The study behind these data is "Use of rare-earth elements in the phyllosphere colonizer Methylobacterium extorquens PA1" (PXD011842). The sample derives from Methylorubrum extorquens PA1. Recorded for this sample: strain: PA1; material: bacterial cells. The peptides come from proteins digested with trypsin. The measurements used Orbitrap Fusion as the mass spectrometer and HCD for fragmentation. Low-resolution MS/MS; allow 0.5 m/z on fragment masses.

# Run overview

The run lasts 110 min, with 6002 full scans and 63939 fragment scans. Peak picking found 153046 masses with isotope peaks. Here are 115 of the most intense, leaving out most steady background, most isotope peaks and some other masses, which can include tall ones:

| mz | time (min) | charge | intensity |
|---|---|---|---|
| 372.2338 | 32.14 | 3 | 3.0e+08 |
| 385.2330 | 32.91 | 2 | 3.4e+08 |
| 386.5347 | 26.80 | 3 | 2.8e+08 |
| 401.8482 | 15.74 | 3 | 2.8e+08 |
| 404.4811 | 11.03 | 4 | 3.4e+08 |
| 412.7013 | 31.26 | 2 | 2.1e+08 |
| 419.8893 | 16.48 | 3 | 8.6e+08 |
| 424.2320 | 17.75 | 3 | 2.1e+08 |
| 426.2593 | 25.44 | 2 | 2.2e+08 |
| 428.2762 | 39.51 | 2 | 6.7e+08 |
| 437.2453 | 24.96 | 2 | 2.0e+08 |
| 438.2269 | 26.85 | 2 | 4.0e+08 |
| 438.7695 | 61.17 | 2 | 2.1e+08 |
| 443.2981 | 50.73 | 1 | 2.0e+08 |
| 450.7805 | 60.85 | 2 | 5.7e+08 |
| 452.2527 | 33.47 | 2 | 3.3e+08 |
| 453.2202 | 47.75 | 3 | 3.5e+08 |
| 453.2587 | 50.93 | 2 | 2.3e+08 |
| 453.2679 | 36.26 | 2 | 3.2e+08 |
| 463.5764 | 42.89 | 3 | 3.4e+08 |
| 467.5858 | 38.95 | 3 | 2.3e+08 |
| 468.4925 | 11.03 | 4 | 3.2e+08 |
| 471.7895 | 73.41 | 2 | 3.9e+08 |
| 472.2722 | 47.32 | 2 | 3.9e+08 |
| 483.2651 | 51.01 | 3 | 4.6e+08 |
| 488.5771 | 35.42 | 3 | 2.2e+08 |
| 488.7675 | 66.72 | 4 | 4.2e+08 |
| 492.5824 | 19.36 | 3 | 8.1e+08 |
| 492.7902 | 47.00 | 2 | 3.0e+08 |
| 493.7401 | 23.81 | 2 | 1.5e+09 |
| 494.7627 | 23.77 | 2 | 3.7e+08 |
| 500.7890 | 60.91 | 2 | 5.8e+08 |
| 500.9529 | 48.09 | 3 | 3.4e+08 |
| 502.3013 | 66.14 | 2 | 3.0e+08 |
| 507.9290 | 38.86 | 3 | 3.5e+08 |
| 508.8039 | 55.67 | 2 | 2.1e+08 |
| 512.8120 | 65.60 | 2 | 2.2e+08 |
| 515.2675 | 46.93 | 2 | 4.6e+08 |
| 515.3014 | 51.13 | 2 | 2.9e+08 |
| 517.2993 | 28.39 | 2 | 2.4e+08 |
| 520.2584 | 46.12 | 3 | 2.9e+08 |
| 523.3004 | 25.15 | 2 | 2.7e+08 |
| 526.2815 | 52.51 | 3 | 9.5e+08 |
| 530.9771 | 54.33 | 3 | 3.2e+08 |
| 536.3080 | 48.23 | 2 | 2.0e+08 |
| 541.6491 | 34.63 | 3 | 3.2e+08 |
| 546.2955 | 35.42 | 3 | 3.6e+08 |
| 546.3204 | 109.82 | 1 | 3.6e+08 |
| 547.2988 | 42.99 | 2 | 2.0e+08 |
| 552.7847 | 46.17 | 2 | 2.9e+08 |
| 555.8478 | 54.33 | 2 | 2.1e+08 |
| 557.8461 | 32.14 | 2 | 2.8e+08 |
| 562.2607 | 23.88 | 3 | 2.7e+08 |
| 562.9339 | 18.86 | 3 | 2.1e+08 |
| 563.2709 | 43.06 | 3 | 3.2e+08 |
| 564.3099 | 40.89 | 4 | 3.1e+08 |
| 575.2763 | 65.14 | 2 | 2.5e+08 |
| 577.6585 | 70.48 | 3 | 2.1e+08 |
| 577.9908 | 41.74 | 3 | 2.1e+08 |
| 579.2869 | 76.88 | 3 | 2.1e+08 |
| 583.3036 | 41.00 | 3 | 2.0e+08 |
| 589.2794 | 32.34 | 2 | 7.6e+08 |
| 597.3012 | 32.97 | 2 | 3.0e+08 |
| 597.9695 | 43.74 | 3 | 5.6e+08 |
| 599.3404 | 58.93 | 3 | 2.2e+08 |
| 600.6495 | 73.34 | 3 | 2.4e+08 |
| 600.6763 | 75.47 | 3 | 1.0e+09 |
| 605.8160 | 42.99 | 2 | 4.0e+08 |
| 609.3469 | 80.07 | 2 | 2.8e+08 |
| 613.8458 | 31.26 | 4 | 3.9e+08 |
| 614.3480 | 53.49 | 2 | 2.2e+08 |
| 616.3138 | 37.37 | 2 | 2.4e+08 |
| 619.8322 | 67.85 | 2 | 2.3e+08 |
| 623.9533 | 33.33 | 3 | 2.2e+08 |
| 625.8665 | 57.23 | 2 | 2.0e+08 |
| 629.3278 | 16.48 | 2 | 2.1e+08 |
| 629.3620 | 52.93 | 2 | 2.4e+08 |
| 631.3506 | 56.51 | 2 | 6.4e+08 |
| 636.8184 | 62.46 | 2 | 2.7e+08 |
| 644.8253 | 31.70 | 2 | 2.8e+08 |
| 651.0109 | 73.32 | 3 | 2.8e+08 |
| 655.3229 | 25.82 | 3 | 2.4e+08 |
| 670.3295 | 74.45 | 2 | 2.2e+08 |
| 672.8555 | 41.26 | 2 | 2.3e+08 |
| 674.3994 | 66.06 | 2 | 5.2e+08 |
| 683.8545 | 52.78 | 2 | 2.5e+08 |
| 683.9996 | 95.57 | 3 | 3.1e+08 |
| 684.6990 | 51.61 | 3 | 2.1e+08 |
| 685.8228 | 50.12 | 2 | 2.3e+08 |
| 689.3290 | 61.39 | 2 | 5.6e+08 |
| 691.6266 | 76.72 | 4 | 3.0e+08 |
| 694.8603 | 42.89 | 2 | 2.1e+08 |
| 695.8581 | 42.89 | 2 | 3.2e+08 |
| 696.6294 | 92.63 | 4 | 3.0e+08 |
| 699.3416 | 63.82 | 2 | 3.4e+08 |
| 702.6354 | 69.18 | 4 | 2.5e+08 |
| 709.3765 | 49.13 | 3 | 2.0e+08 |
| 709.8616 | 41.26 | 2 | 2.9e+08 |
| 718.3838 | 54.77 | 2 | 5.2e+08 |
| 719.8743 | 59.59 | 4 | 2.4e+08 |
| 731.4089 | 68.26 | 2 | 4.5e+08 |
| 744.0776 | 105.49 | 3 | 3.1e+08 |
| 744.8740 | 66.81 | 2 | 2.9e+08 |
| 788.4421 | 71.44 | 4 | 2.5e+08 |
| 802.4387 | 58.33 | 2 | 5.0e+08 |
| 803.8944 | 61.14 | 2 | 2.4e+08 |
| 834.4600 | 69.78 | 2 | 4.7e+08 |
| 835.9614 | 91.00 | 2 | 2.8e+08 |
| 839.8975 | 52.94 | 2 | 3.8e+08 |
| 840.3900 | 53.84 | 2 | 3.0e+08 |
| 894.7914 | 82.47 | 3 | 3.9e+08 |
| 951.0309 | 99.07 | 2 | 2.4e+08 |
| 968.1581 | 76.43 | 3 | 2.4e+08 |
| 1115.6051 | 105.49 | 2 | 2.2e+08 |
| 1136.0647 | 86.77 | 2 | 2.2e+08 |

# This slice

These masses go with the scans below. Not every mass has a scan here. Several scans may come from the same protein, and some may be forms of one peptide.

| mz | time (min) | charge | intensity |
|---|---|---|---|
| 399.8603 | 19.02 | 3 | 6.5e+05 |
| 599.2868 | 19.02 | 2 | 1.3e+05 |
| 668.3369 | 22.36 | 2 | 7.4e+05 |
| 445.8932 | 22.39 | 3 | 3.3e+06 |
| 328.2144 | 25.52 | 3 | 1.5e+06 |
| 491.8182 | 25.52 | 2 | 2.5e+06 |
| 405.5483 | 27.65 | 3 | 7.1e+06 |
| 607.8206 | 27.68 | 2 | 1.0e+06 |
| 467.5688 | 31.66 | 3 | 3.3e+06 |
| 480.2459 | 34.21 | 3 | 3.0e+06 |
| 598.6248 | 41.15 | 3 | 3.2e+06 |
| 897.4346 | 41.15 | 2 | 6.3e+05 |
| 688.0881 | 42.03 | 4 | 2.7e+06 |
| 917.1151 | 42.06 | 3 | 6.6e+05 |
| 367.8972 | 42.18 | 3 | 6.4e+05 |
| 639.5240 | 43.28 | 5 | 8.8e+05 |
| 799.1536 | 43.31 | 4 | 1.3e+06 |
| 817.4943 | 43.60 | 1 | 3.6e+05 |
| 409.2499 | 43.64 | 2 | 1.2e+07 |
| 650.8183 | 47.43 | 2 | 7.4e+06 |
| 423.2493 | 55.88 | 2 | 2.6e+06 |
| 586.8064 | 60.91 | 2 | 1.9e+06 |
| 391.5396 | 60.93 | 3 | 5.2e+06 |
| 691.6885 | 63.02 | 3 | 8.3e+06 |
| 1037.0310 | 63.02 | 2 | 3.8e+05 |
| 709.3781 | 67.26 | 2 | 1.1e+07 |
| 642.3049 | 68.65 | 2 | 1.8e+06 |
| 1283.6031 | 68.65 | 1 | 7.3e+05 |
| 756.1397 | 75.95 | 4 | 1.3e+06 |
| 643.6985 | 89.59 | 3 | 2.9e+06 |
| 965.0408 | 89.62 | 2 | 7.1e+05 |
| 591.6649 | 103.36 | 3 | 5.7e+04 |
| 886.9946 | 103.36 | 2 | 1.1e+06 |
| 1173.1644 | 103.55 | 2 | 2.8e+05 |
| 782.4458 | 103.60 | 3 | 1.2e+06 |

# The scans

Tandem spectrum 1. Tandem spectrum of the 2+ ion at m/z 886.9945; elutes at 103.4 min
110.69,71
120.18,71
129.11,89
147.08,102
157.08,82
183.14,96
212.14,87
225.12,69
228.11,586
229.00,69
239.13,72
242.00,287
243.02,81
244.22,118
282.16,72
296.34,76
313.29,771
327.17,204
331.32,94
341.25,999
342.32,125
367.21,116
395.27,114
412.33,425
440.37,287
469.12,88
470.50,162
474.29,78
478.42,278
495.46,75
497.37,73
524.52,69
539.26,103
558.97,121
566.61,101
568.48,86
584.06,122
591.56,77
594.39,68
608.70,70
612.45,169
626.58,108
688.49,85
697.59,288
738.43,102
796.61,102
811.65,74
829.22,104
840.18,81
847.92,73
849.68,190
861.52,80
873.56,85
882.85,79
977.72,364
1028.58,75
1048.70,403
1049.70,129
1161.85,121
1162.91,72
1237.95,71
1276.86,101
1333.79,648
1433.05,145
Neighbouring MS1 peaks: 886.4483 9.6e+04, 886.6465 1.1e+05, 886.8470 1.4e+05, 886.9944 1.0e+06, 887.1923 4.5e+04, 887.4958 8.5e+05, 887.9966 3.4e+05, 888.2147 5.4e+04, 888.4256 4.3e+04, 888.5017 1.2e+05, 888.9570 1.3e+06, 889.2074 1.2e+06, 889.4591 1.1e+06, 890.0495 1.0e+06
Hits: {"VGALVGDLAGAEEIFALK": "99%"}
Marked peaks: 147.08: y1; 331.32: y3; 478.42: y4; 591.56: y5; 849.68: y7; 977.72: y9; 1048.70: y10; 1161.85: y11; 1276.86: y12; 1333.79: y13; 1433.05: y14; 157.08: b2; 228.11: b3; 341.25: b4; 440.37: b5; 497.37: b6; 612.45: b7; 796.61: b9; 594.39: b7-18; 412.33: a5; 697.59: a8; 129.11: a2 or y1-18; 313.29: y3-18 or a4; 120.18: imm. F; 1049.70: y10 iso1; 1162.91: y11 iso1

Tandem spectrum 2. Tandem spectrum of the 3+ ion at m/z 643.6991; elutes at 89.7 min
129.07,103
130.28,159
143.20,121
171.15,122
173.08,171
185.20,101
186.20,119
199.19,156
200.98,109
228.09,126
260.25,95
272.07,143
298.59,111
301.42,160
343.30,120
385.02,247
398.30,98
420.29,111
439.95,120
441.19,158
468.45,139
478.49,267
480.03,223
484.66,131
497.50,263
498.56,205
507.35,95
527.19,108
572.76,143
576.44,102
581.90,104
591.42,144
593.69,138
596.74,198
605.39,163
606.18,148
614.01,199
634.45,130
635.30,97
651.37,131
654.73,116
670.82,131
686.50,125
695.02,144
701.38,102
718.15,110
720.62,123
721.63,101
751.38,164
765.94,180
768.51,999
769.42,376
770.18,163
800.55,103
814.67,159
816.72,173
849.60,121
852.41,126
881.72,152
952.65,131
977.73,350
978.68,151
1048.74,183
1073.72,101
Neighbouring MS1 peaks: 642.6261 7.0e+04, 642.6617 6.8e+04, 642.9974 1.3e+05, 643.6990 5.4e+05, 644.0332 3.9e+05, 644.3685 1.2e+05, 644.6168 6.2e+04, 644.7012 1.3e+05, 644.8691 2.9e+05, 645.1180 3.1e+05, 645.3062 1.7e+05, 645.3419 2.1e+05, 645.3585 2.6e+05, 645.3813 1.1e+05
Compared with scan 1, this peptide measures about 156.10 Da heavier. Shared peaks include scan 1's y4, y5, y7, y9 and y10. Shifted by that mass: that scan's b4 to 497.50 (b5 here), b7 to 768.51 (b8 here), b9 to 952.65 (b10 here).
Hits: {"RVGALVGDLAGAEEIFALK": "99%"}
Marked peaks: 260.25: y2; 478.49: y4; 591.42: y5; 720.62: y6; 849.60: y7; 977.73: y9; 1048.74: y10; 497.50: b5; 768.51: b8; 385.02: b8^2; 881.72: b9; 952.65: b10; 130.28: y1-17; 769.42: b8 iso1; 978.68: y9 iso1

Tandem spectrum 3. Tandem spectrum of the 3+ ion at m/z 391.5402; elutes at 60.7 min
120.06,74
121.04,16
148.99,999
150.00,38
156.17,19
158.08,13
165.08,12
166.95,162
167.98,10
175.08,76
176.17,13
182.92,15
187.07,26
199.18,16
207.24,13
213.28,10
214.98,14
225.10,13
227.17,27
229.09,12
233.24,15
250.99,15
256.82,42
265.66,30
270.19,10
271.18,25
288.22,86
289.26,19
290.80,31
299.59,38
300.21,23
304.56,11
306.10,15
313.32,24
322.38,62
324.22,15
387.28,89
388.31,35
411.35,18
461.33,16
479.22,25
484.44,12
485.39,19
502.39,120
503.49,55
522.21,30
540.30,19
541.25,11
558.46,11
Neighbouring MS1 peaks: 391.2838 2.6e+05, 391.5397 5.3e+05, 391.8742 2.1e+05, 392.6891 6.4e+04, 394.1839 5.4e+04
Hits: {"GEHSFLDVLR": "99%"}
Marked peaks: 175.08: y1; 288.22: y2; 387.28: y3; 502.39: y4; 187.07: b2; 120.06: imm. F; 503.49: y4 iso1

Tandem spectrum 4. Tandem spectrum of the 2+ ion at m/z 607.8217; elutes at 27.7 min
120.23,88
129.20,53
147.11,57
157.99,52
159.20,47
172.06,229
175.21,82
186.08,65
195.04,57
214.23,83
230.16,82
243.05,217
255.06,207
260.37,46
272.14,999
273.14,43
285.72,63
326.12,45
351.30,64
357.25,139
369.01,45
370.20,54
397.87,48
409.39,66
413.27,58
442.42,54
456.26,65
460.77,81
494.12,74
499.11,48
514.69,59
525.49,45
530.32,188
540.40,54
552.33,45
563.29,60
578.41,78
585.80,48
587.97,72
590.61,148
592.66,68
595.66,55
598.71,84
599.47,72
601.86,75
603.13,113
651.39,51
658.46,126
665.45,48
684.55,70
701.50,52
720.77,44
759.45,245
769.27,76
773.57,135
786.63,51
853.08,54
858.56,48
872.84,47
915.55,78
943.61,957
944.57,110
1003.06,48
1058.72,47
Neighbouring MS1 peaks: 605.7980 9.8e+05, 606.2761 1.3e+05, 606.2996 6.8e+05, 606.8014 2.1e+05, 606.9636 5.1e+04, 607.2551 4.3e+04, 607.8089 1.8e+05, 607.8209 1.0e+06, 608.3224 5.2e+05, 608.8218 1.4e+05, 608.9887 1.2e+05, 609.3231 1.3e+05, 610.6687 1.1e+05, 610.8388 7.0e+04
Hits: {"GREVMQIEPR": "99%"}
Marked peaks: 175.21: y1; 272.14: y2; 773.57: y6; 214.23: b2; 442.42: b4; 701.50: b6; 943.61: b8; 326.12: b3-17; 186.08: a2; 915.55: a8; 598.71: p-18^2; 944.57: b8 iso1

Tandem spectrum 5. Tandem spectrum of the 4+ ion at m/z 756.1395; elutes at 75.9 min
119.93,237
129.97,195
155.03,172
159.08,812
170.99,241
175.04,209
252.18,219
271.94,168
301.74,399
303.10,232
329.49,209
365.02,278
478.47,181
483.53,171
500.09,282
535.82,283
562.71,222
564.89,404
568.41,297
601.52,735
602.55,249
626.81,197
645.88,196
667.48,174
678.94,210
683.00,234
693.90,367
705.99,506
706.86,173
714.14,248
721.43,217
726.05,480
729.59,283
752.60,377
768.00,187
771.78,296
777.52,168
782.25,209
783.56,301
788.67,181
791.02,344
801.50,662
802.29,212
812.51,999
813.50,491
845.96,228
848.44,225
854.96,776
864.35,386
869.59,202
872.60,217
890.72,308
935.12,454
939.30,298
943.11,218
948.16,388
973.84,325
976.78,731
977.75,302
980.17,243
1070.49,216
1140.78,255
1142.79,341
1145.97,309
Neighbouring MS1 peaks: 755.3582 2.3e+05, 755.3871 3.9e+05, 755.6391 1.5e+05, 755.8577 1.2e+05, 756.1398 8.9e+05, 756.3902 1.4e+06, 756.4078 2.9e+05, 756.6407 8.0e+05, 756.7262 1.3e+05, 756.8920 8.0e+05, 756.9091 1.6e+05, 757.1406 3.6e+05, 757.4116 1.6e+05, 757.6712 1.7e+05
Hits: {"AWADRPDPPRPYAAGSWGPTASIALIER": "90%"}
Marked peaks: 175.04: y1; 601.52: y5; 801.50: y7; 872.60: y8; 973.84: y9; 1070.49: y10; 729.59: y14^2; 812.51: b7; 854.96: b16^2; 948.16: b17^2; 976.78: b18^2; 939.30: b17-18^2; 159.08: imm. W; 602.55: y5 iso1; 813.50: b7 iso1

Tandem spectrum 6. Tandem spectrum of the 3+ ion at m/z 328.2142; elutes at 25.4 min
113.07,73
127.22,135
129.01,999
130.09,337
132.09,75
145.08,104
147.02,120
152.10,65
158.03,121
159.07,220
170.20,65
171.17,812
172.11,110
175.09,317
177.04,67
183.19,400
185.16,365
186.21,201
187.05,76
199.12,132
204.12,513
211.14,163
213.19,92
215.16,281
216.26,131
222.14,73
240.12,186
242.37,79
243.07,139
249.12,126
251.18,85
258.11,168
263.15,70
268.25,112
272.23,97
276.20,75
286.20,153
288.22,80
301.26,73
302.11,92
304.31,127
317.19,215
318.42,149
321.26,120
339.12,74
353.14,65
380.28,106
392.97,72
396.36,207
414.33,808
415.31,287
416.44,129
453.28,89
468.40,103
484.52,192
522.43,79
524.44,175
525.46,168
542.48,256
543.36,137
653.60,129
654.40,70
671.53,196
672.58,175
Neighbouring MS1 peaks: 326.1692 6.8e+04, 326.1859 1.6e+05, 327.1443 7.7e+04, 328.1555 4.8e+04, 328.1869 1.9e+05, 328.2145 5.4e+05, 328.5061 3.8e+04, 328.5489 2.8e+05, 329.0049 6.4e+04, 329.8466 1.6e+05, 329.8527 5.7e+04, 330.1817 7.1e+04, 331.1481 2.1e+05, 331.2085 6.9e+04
Hits: {"VVLEKPIGK": "99%"}
Marked peaks: 147.02: y1; 204.12: y2; 317.19: y3; 414.33: y4; 542.48: y5; 671.53: y6; 392.97: y7^2; 199.12: b2; 129.01: y1-18; 276.20: b5-18^2; 171.17: a2; 415.31: y4 iso1

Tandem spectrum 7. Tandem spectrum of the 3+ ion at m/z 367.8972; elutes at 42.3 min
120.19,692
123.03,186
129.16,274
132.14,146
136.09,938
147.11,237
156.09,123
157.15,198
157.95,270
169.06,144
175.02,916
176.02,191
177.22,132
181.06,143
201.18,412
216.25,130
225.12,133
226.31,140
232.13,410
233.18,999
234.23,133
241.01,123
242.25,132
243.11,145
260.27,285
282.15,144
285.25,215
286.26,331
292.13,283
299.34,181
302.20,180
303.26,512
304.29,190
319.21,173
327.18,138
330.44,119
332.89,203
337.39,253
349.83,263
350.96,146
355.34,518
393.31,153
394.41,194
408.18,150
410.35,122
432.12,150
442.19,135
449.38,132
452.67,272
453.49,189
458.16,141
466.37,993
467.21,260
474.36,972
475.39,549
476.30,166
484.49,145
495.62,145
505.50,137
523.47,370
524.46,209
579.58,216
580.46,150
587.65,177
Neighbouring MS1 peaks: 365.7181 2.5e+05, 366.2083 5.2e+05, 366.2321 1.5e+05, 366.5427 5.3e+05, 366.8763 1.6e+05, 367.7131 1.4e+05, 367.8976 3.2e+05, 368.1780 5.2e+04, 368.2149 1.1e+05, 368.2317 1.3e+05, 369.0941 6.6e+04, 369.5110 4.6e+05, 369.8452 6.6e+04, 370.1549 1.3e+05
Hits: {"KLLPALYQR": "80%"}
Marked peaks: 303.26: y2; 466.37: y3; 242.25: b2; 355.34: b3; 523.47: b5; 285.25: y2-18; 337.39: b3-18; 136.09: imm. Y; 467.21: y3 iso1

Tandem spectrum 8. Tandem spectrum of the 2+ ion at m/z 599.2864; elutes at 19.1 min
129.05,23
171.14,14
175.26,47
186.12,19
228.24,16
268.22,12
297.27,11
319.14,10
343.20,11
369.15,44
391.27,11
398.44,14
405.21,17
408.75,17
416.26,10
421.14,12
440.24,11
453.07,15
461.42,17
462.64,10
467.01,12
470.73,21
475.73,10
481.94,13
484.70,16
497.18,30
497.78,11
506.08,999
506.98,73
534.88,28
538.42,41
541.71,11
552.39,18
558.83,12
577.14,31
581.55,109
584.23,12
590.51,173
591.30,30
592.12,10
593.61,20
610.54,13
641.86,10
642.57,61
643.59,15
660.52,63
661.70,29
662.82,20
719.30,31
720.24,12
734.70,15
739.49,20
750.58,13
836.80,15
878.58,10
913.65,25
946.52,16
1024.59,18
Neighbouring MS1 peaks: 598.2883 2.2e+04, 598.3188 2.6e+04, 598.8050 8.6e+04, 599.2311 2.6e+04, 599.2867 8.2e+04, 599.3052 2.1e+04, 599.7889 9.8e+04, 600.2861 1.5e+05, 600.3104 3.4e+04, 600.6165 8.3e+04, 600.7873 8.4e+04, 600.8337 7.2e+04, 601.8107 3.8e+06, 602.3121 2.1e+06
Hits: {"QRYPDAYER": "99%"}
Marked peaks: 175.26: y1; 538.42: y4; 913.65: y7; 660.52: b5; 642.57: b5-18; 590.51: p-18^2; 643.59: b5-18 iso1; 661.70: b5 iso1

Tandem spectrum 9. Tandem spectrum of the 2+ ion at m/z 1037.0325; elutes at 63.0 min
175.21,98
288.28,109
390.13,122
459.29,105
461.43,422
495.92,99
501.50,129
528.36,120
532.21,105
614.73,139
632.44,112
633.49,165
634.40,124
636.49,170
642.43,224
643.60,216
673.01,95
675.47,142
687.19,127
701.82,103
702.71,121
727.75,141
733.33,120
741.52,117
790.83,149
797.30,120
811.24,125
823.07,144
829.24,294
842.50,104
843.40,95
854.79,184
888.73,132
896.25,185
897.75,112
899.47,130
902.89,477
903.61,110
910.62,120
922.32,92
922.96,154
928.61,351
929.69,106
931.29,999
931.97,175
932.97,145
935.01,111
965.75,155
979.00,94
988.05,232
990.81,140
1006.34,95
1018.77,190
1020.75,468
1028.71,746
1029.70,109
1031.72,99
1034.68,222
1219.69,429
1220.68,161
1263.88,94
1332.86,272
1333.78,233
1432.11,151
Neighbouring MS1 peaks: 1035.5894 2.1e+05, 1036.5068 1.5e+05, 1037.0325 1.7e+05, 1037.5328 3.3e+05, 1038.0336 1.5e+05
Hits: {"VIGPGAFVIYQGTHGDAGASR": "99%"}
Marked peaks: 175.21: y1; 461.43: y5; 633.49: y7; 928.61: y10; 1219.69: y12; 1332.86: y13; 902.89: y18^2; 931.29: y19^2; 642.43: b7; 741.52: b8; 854.79: b9; 910.62: y10-18; 929.69: y10 iso1; 1220.68: y12 iso1; 1333.78: y13 iso1

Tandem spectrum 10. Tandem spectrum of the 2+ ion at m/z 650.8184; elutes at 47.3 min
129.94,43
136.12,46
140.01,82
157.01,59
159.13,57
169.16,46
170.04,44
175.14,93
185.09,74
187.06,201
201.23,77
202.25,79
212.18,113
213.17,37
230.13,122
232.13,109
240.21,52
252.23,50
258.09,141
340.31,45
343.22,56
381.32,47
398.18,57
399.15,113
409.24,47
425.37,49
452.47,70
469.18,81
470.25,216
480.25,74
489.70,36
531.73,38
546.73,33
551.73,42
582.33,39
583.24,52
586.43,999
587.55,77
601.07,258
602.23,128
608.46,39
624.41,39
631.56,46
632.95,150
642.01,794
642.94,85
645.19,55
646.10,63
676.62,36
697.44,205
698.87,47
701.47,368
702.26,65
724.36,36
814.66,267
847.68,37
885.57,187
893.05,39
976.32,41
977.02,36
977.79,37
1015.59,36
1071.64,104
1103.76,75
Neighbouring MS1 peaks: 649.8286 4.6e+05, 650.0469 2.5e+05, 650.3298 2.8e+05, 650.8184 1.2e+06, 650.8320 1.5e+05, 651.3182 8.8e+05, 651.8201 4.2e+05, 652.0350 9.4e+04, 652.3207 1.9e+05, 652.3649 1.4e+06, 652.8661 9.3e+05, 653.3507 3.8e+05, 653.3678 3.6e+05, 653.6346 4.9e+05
Hits: {"QTGEAIDPAWGR": "99%"}
Marked peaks: 175.14: y1; 232.13: y2; 586.43: y5; 701.47: y6; 814.66: y7; 885.57: y8; 1071.64: y10; 230.13: b2; 212.18: b2-18; 398.18: b4-18; 469.18: b5-18; 470.25: b5-17; 582.33: b6-18; 583.24: b6-17; 697.44: b7-18; 202.25: a2; 399.15: b4-17 or y7-18^2; 642.01: p-18^2; 159.13: imm. W; 587.55: y5 iso1

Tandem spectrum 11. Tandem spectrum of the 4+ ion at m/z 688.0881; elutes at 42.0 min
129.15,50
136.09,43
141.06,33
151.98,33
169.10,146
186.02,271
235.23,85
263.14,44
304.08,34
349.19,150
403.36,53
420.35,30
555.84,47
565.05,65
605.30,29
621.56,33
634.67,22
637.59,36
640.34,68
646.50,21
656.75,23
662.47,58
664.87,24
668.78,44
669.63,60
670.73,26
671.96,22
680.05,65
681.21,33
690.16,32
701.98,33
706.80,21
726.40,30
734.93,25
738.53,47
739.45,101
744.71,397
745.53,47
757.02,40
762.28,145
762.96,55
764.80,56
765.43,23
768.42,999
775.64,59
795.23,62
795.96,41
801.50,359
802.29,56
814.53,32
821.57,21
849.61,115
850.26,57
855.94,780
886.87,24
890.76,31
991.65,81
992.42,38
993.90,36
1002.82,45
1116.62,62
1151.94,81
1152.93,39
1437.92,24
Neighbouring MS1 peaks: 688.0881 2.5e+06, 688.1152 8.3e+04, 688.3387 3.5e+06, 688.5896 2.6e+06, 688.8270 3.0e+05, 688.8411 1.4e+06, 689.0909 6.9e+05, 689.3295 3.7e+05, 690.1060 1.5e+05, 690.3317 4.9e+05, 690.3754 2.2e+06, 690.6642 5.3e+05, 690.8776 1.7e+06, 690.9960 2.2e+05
Hits: {"GQYVAGAVSGRPVESYHTDLGSNAASR": "99%"}
Marked peaks: 605.30: y6; 662.47: y7; 775.64: y8; 991.65: y10; 565.05: y11^2; 646.50: y12^2; 690.16: y13^2; 1002.82: y19^2; 744.71: y22^3; 1151.94: y23^2; 768.42: y23^3; 801.50: y24^3; 186.02: b2; 349.19: b3; 762.28: y23-18^3; 849.61: y25-18^3; 169.10: b2-17; 136.09: imm. Y

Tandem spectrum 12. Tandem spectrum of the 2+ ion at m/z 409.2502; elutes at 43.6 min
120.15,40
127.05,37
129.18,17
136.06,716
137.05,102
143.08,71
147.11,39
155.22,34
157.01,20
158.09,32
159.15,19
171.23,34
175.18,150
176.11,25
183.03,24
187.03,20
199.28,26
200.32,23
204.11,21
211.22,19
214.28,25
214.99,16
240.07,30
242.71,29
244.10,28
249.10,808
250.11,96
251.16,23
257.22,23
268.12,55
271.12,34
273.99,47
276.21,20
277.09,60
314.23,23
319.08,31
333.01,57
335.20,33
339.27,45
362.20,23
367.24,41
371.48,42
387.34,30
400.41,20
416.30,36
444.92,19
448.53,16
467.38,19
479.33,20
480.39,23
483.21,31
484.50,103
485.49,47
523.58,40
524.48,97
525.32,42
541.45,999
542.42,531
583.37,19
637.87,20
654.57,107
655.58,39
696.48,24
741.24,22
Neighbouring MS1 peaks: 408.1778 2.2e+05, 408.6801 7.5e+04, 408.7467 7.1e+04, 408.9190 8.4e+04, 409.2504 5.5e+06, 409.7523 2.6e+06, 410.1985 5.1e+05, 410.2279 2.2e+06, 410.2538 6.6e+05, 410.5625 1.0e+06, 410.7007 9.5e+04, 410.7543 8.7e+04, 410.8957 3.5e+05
Hits: {"YIGPLVR": "99%"}
Marked peaks: 175.18: y1; 387.34: y3; 484.50: y4; 541.45: y5; 654.57: y6; 277.09: b2; 257.22: y2-17; 524.48: y5-17; 249.10: a2; 525.32: y5-17 iso1; 655.58: y6 iso1

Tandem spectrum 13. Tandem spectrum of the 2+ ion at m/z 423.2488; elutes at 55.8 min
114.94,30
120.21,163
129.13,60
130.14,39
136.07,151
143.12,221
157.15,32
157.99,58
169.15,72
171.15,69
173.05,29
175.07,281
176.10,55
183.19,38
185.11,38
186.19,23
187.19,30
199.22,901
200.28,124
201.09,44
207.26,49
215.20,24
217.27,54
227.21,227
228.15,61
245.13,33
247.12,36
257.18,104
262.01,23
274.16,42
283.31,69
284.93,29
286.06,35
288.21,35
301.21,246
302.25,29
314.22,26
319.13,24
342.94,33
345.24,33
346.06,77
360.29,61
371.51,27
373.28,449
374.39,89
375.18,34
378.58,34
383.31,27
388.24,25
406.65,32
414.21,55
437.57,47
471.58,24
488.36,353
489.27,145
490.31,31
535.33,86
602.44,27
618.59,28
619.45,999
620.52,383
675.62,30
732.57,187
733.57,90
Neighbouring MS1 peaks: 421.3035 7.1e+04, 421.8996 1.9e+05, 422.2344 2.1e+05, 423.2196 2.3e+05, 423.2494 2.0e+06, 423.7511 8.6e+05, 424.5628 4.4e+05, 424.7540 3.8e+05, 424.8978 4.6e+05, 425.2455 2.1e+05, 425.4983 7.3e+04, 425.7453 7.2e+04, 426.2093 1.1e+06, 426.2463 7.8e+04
Hits: {"LLMDVVR": "95%"}
Marked peaks: 175.07: y1; 274.16: y2; 373.28: y3; 488.36: y4; 619.45: y5; 732.57: y6; 227.21: b2; 157.15: y1-18; 257.18: y2-17; 301.21: y5-18^2; 199.22: a2; 374.39: y3 iso1; 489.27: y4 iso1; 620.52: y5 iso1; 733.57: y6 iso1

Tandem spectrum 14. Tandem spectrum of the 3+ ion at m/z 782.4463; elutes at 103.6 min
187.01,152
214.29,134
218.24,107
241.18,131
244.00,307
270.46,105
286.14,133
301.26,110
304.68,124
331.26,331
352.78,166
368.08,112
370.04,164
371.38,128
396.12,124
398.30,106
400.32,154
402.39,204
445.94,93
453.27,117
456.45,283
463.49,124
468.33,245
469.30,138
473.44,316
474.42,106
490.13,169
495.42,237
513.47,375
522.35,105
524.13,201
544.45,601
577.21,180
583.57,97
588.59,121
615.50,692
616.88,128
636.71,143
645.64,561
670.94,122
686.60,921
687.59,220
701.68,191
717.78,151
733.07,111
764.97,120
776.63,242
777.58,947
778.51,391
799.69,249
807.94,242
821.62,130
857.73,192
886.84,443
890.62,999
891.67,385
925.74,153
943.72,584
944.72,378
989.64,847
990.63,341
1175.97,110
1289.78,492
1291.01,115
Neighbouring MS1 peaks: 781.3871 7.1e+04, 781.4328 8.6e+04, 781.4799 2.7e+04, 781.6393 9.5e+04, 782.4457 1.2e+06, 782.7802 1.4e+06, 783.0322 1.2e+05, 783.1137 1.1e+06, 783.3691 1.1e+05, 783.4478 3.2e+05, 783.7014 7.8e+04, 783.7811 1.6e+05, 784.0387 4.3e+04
Hits: {"[Gln->pyro-Glu]-QAERPLVIVGEGGLGSLAAAAALAK": "99%"}
Marked peaks: 218.24: y2; 331.26: y3; 402.39: y4; 473.44: y5; 544.45: y6; 615.50: y7; 686.60: y8; 799.69: y9; 400.32: y9^2; 886.84: y10; 943.72: y11; 468.33: b4; 777.58: b7; 890.62: b8; 445.94: b8^2; 989.64: b9; 495.42: b9^2; 524.13: b10^2; 588.59: b11^2; 616.88: b12^2; 1289.78: b13; 645.64: b13^2; 925.74: y11-18; 821.62: b17-18^2; 474.42: y5 iso1; 687.59: y8 iso1; 778.51: b7 iso1; 891.67: b8 iso1; 944.72: y11 iso1; 990.63: b9 iso1

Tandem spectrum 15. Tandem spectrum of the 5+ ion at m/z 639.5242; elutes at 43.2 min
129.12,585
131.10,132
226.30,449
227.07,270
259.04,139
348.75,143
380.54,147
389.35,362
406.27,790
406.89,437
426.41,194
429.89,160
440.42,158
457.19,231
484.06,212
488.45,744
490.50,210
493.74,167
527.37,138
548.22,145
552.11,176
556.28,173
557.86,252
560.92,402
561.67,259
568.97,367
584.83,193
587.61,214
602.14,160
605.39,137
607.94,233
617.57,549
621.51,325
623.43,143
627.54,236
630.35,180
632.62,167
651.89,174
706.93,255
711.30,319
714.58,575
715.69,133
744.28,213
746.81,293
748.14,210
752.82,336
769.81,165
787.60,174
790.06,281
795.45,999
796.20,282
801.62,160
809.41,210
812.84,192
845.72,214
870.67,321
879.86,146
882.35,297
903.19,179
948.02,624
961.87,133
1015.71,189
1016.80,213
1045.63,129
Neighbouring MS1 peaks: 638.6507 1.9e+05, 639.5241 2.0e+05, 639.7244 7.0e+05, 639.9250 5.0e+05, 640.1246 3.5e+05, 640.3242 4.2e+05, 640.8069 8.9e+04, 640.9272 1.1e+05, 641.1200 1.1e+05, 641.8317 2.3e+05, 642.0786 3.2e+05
Hits: {"GAPKPVASC[Carbamidomethyl]AYAVKDC[Carbamidomethyl]RPGPNGEPPEVLTR": "90%"}
Marked peaks: 389.35: y3; 488.45: y4; 617.57: y5; 714.58: y6; 406.27: y7^2; 961.87: y17^2; 129.12: b2; 621.51: b7; 552.11: b11^2; 587.61: b12^2; 795.45: b23^3; 226.30: b3 or b5^2; 715.69: y6 iso1

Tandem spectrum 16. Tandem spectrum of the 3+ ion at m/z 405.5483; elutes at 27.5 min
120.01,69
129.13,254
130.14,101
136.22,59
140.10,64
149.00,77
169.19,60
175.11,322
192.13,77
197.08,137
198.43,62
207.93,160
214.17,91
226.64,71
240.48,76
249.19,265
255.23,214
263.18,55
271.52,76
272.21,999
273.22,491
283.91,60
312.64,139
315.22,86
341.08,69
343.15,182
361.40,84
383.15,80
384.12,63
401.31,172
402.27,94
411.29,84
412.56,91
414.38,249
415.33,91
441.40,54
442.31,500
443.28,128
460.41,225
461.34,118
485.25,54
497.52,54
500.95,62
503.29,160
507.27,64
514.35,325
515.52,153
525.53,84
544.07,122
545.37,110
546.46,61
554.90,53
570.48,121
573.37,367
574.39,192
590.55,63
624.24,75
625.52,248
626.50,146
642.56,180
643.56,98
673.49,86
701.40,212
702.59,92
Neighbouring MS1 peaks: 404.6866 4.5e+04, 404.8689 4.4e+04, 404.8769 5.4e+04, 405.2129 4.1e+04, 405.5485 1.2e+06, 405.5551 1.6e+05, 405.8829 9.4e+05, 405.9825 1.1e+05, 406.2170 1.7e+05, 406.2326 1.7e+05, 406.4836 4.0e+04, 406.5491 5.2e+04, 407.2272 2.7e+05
Same neutral mass as scan 4, at another charge and at about the same time. The peaks in common include scan 4's b2, b4, b6, y1 and y2.
Hits: {"GREVMQIEPR": "99%"}
Marked peaks: 175.11: y1; 272.21: y2; 401.31: y3; 514.35: y4; 642.56: y5; 214.17: b2; 343.15: b3; 442.31: b4; 573.37: b5; 701.40: b6; 255.23: y2-17; 315.22: a3; 443.28: b4 iso1; 643.56: y5 iso1; 702.59: b6 iso1

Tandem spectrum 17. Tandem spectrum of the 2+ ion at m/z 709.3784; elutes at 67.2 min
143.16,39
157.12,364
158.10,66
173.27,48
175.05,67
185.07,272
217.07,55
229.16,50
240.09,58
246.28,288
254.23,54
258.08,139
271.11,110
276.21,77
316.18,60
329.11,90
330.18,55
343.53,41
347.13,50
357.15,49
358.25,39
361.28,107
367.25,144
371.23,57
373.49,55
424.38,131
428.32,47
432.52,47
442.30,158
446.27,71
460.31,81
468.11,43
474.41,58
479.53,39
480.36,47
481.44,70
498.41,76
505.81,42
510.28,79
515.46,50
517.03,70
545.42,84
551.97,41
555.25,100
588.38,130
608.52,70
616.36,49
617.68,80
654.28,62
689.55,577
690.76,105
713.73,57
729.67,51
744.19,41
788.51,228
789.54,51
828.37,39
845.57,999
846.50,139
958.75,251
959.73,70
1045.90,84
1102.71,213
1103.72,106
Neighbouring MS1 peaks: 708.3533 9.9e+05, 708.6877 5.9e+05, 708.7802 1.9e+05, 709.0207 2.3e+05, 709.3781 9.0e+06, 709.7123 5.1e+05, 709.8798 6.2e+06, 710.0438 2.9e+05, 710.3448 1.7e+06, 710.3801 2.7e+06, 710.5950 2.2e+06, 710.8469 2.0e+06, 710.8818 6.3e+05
Hits: {"ALMGSLGVTNLDAR": "99%"}
Marked peaks: 246.28: y2; 361.28: y3; 474.41: y4; 588.38: y5; 689.55: y6; 788.51: y7; 845.57: y8; 958.75: y9; 1102.71: y11; 551.97: y11^2; 617.68: y12^2; 316.18: b3; 460.31: b5; 229.16: y2-17; 442.30: b5-18; 157.12: a2; 545.42: a6; 789.54: y7 iso1; 846.50: y8 iso1; 959.73: y9 iso1; 1103.72: y11 iso1

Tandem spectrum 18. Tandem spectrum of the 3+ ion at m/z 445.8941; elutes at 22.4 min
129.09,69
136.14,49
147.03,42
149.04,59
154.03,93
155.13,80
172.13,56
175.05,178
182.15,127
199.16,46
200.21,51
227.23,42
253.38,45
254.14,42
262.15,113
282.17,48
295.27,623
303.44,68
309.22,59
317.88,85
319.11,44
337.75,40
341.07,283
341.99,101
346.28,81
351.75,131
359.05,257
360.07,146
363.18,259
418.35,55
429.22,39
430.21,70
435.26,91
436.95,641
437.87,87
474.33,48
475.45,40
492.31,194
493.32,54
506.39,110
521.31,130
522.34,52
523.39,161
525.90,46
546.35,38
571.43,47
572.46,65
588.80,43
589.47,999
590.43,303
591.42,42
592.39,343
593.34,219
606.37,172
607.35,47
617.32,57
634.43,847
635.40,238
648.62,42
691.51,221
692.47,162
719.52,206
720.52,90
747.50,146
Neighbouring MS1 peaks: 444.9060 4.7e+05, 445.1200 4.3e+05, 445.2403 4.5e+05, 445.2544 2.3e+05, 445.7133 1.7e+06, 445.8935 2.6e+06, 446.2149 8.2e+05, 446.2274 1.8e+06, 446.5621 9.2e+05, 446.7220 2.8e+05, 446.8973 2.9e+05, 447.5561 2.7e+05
Hits: {"YRDAQIPETSR": "99%"}
Marked peaks: 175.05: y1; 262.15: y2; 363.18: y3; 182.15: y3^2; 492.31: y4; 589.47: y5; 295.27: y5^2; 351.75: y6^2; 435.26: b3; 506.39: b4; 634.43: b5; 317.88: b5^2; 747.50: b6; 346.28: y3-17; 474.33: y4-18; 493.32: y4 iso1; 590.43: y5 iso1; 635.40: b5 iso1

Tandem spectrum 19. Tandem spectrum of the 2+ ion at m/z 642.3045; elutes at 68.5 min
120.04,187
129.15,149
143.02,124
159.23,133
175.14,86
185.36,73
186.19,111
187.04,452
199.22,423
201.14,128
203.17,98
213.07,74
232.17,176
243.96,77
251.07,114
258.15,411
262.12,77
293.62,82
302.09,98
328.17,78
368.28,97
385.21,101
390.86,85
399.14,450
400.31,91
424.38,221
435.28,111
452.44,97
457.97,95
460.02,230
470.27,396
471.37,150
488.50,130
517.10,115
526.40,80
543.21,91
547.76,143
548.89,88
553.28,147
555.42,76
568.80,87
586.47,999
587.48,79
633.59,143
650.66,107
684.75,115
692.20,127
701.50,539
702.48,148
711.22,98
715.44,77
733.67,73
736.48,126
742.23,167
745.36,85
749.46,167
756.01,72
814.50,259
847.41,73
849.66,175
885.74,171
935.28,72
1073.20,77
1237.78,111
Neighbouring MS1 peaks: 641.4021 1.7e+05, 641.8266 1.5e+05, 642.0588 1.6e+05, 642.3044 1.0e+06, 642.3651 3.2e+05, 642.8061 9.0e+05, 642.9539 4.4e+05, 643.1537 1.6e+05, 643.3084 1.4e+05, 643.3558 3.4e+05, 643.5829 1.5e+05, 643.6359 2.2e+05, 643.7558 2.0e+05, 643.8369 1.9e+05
Against scan 10, the neutral mass is about 17.03 Da lighter. Recurring here: that scan's y1, y2, y5, y6, y7 and y8. Moved by the same mass: that scan's b2 to 213.07.
Hits: {"[Gln->pyro-Glu]-QTGEAIDPAWGR": "99%"}
Marked peaks: 175.14: y1; 232.17: y2; 586.47: y5; 701.50: y6; 814.50: y7; 885.74: y8; 213.07: b2; 399.14: b4; 470.27: b5; 452.44: b5-18; 185.36: a2; 555.42: a6; 633.59: p-18^2; 159.23: imm. W; 587.48: y5 iso1; 702.48: y6 iso1

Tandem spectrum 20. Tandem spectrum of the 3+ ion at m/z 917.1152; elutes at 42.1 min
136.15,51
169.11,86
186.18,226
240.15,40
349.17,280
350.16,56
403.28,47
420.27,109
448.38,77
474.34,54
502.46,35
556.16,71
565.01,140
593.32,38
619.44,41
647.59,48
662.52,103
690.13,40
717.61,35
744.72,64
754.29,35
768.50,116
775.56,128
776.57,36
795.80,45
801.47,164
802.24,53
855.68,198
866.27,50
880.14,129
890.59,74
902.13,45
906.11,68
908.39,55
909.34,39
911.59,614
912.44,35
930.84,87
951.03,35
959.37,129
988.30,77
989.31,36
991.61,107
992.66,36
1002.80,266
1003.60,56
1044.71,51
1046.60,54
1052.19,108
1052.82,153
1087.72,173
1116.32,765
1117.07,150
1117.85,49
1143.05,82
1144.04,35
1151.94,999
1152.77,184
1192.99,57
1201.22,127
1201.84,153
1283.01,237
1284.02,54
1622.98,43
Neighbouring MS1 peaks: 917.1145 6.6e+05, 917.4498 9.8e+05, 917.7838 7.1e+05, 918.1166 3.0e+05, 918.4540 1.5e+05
The same neutral mass as scan 11, in a different charge state and at about the same time. Recurring here: scan 11's y8, y10, y11^2, y13^2, y19^2, y23^2, y23^3 and y24^3.
Hits: {"GQYVAGAVSGRPVESYHTDLGSNAASR": "99%"}
Marked peaks: 662.52: y7; 775.56: y8; 991.61: y10; 565.01: y11^2; 690.13: y13^2; 959.37: y18^2; 1002.80: y19^2; 1052.19: y20^2; 1087.72: y21^2; 1116.32: y22^2; 1151.94: y23^2; 768.50: y23^3; 1201.22: y24^2; 801.47: y24^3; 1283.01: y25^2; 855.68: y25^3; 186.18: b2; 349.17: b3; 448.38: b4; 647.59: b7; 1046.60: b11; 880.14: b17^2; 988.30: b19^2; 1044.71: b20^2; 169.11: b2-17; 502.46: b5-17; 420.27: a4; 619.44: a7; 930.84: y17^2 or b18^2; 1143.05: y23-18^2 or y23-17^2; 911.59: p-18^3; 136.15: imm. Y; 350.16: b3 iso1; 776.57: y8 iso1; 992.66: y10 iso1

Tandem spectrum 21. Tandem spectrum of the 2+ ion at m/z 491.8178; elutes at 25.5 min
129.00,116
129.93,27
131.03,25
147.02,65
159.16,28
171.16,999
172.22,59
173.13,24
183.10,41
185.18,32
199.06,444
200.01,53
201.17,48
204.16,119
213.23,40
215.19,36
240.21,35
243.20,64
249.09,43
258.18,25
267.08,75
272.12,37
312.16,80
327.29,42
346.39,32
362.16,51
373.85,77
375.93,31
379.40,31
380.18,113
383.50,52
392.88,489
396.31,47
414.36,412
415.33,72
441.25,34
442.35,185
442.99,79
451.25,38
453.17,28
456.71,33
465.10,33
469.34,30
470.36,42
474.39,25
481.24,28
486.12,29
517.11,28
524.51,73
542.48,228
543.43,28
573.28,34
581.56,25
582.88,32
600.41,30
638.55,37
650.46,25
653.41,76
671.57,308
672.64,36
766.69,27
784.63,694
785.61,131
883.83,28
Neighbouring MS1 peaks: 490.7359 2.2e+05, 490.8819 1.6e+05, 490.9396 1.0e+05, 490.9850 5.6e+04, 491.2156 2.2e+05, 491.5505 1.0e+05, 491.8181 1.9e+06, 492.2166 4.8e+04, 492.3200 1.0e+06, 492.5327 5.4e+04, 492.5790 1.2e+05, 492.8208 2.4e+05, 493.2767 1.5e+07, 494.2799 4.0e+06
Same neutral mass as scan 6, in a different charge state and at about the same time. Recurring here: that scan's b2, y1, y2, y4, y5, y6 and y7^2.
Hits: {"VVLEKPIGK": "99%"}
Marked peaks: 147.02: y1; 204.16: y2; 414.36: y4; 542.48: y5; 671.57: y6; 784.63: y7; 392.88: y7^2; 442.35: y8^2; 199.06: b2; 312.16: b3; 441.25: b4; 129.00: y1-18; 653.41: y6-18; 171.16: a2; 415.33: y4 iso1; 543.43: y5 iso1; 672.64: y6 iso1; 785.61: y7 iso1

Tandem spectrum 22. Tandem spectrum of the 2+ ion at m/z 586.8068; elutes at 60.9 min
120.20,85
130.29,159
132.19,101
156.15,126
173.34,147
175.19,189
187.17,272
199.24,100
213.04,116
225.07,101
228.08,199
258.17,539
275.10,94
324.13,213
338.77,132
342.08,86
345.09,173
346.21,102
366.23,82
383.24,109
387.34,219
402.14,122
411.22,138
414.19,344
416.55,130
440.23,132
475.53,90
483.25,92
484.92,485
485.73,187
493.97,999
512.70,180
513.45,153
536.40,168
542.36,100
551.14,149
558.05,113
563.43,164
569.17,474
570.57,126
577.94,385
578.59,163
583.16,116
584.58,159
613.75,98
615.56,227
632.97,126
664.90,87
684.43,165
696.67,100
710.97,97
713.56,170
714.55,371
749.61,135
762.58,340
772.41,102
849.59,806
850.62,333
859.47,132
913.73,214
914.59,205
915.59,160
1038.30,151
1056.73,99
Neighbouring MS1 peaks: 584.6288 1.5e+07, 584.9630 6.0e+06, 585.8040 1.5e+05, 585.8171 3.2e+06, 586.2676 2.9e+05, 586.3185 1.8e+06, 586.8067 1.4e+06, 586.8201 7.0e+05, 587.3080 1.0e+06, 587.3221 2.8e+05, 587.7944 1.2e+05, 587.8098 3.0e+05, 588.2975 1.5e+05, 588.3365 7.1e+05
Same neutral mass as scan 3, in a different charge state and at about the same time. The peaks in common include scan 3's b2, y1 and y3.
Hits: {"GEHSFLDVLR": "98%"}
Marked peaks: 175.19: y1; 387.34: y3; 615.56: y5; 762.58: y6; 849.59: y7; 493.97: y8^2; 187.17: b2; 324.13: b3; 411.22: b4; 484.92: y8-18^2; 383.24: a4; 577.94: p-18^2; 120.20: imm. F; 850.62: y7 iso1

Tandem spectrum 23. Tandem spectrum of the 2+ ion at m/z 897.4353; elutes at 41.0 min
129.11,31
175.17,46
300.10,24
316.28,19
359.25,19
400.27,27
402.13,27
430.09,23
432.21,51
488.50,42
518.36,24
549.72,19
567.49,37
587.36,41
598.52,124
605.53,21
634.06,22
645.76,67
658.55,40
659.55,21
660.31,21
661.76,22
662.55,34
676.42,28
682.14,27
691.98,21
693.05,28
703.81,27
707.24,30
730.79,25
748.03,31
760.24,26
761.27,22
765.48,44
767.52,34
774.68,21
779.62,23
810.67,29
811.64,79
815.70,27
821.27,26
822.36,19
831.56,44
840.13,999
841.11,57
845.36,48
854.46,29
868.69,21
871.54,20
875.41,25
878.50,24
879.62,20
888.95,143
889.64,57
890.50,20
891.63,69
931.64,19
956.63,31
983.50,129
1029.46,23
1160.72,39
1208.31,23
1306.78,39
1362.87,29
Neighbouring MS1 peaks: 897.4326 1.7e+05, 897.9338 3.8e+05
Hits: {"DC[Carbamidomethyl]RPGPNGEPPEVLTR": "99%"}
Marked peaks: 175.17: y1; 488.50: y4; 811.64: y7; 1362.87: y13; 682.14: y13^2; 840.13: y15^2; 432.21: b3; 854.46: b8; 983.50: b9; 1306.78: b12; 779.62: b7-18; 1160.72: b11-17

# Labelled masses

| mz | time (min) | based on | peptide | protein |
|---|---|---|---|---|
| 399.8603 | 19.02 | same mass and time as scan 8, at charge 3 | QRYPDAYER | zwf |
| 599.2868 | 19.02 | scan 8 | QRYPDAYER | zwf |
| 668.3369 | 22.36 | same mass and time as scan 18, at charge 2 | YRDAQIPETSR | zwf |
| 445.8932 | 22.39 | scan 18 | YRDAQIPETSR | zwf |
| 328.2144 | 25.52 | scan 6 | VVLEKPIGK | zwf |
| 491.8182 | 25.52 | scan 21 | VVLEKPIGK | zwf |
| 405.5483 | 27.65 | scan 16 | GREVMQIEPR | NADH-quinone oxidoreductase (A0AAX3WHX7) |
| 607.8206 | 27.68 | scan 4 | GREVMQIEPR | NADH-quinone oxidoreductase (A0AAX3WHX7) |
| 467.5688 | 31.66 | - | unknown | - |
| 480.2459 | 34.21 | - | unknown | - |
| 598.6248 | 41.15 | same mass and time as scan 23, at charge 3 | DC[Carbamidomethyl]RPGPNGEPPEVLTR | NADH-quinone oxidoreductase (A0AAX3WHX7) |
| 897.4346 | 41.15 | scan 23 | DC[Carbamidomethyl]RPGPNGEPPEVLTR | NADH-quinone oxidoreductase (A0AAX3WHX7) |
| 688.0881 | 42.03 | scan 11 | GQYVAGAVSGRPVESYHTDLGSNAASR | zwf |
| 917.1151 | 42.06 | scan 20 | GQYVAGAVSGRPVESYHTDLGSNAASR | zwf |
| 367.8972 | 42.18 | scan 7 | KLLPALYQR (uncertain) | zwf, if the peptide is right |
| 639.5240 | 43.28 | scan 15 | GAPKPVASC[Carbamidomethyl]AYAVKDC[Carbamidomethyl]RPGPNGEPPEVLTR | NADH-quinone oxidoreductase (A0AAX3WHX7) |
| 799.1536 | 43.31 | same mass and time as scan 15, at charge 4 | GAPKPVASC[Carbamidomethyl]AYAVKDC[Carbamidomethyl]RPGPNGEPPEVLTR | NADH-quinone oxidoreductase (A0AAX3WHX7) |
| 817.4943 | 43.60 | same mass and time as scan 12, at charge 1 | YIGPLVR | NADH-quinone oxidoreductase (A0AAX3WHX7) |
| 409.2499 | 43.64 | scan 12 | YIGPLVR | NADH-quinone oxidoreductase (A0AAX3WHX7) |
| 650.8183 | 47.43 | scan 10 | QTGEAIDPAWGR | NADH-quinone oxidoreductase (A0AAX3WHX7) |
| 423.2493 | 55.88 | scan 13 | LLMDVVR | zwf |
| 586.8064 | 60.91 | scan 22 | GEHSFLDVLR | NADH-quinone oxidoreductase (A0AAX3WHX7) |
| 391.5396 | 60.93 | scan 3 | GEHSFLDVLR | NADH-quinone oxidoreductase (A0AAX3WHX7) |
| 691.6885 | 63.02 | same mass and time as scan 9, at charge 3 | VIGPGAFVIYQGTHGDAGASR | NADH-quinone oxidoreductase (A0AAX3WHX7) |
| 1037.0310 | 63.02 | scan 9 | VIGPGAFVIYQGTHGDAGASR | NADH-quinone oxidoreductase (A0AAX3WHX7) |
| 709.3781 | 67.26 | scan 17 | ALMGSLGVTNLDAR | a variant or close relative of NADH-quinone oxidoreductase (A0AAX3WHX7) |
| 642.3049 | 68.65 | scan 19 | [Gln->pyro-Glu]-QTGEAIDPAWGR | NADH-quinone oxidoreductase (A0AAX3WHX7) |
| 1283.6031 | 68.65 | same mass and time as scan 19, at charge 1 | [Gln->pyro-Glu]-QTGEAIDPAWGR | NADH-quinone oxidoreductase (A0AAX3WHX7) |
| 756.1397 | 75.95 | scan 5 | AWADRPDPPRPYAAGSWGPTASIALIER | zwf |
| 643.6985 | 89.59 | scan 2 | RVGALVGDLAGAEEIFALK | NADH-quinone oxidoreductase (A0AAX3WHX7) |
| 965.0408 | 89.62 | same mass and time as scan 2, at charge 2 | RVGALVGDLAGAEEIFALK | NADH-quinone oxidoreductase (A0AAX3WHX7) |
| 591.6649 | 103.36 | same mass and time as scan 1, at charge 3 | VGALVGDLAGAEEIFALK | NADH-quinone oxidoreductase (A0AAX3WHX7) |
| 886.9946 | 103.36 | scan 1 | VGALVGDLAGAEEIFALK | NADH-quinone oxidoreductase (A0AAX3WHX7) |
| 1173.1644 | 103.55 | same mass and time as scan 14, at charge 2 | [Gln->pyro-Glu]-QAERPLVIVGEGGLGSLAAAAALAK | NADH-quinone oxidoreductase (A0AAX3WHX7) |
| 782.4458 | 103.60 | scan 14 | [Gln->pyro-Glu]-QAERPLVIVGEGGLGSLAAAAALAK | NADH-quinone oxidoreductase (A0AAX3WHX7) |

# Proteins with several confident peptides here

- Scans 1, 2, 3, 4, 9, 10, 12, 14, 15, 16, 17, 19, 22 and 23: 11 peptides of NADH-quinone oxidoreductase (KEC54_06145, A0AAX3WHX7, Methylorubrum extorquens) or of its close relatives.
- Scans 5, 6, 8, 11, 13, 18, 20 and 21: 6 peptides of Glucose-6-phosphate 1-dehydrogenase (zwf, A0AAX3WGV1, Methylorubrum extorquens). These scans cover residues 34-44, 145-153, 288-314, 415-430 and 455-482 of its 492 residues. Scan 7 may belong here too.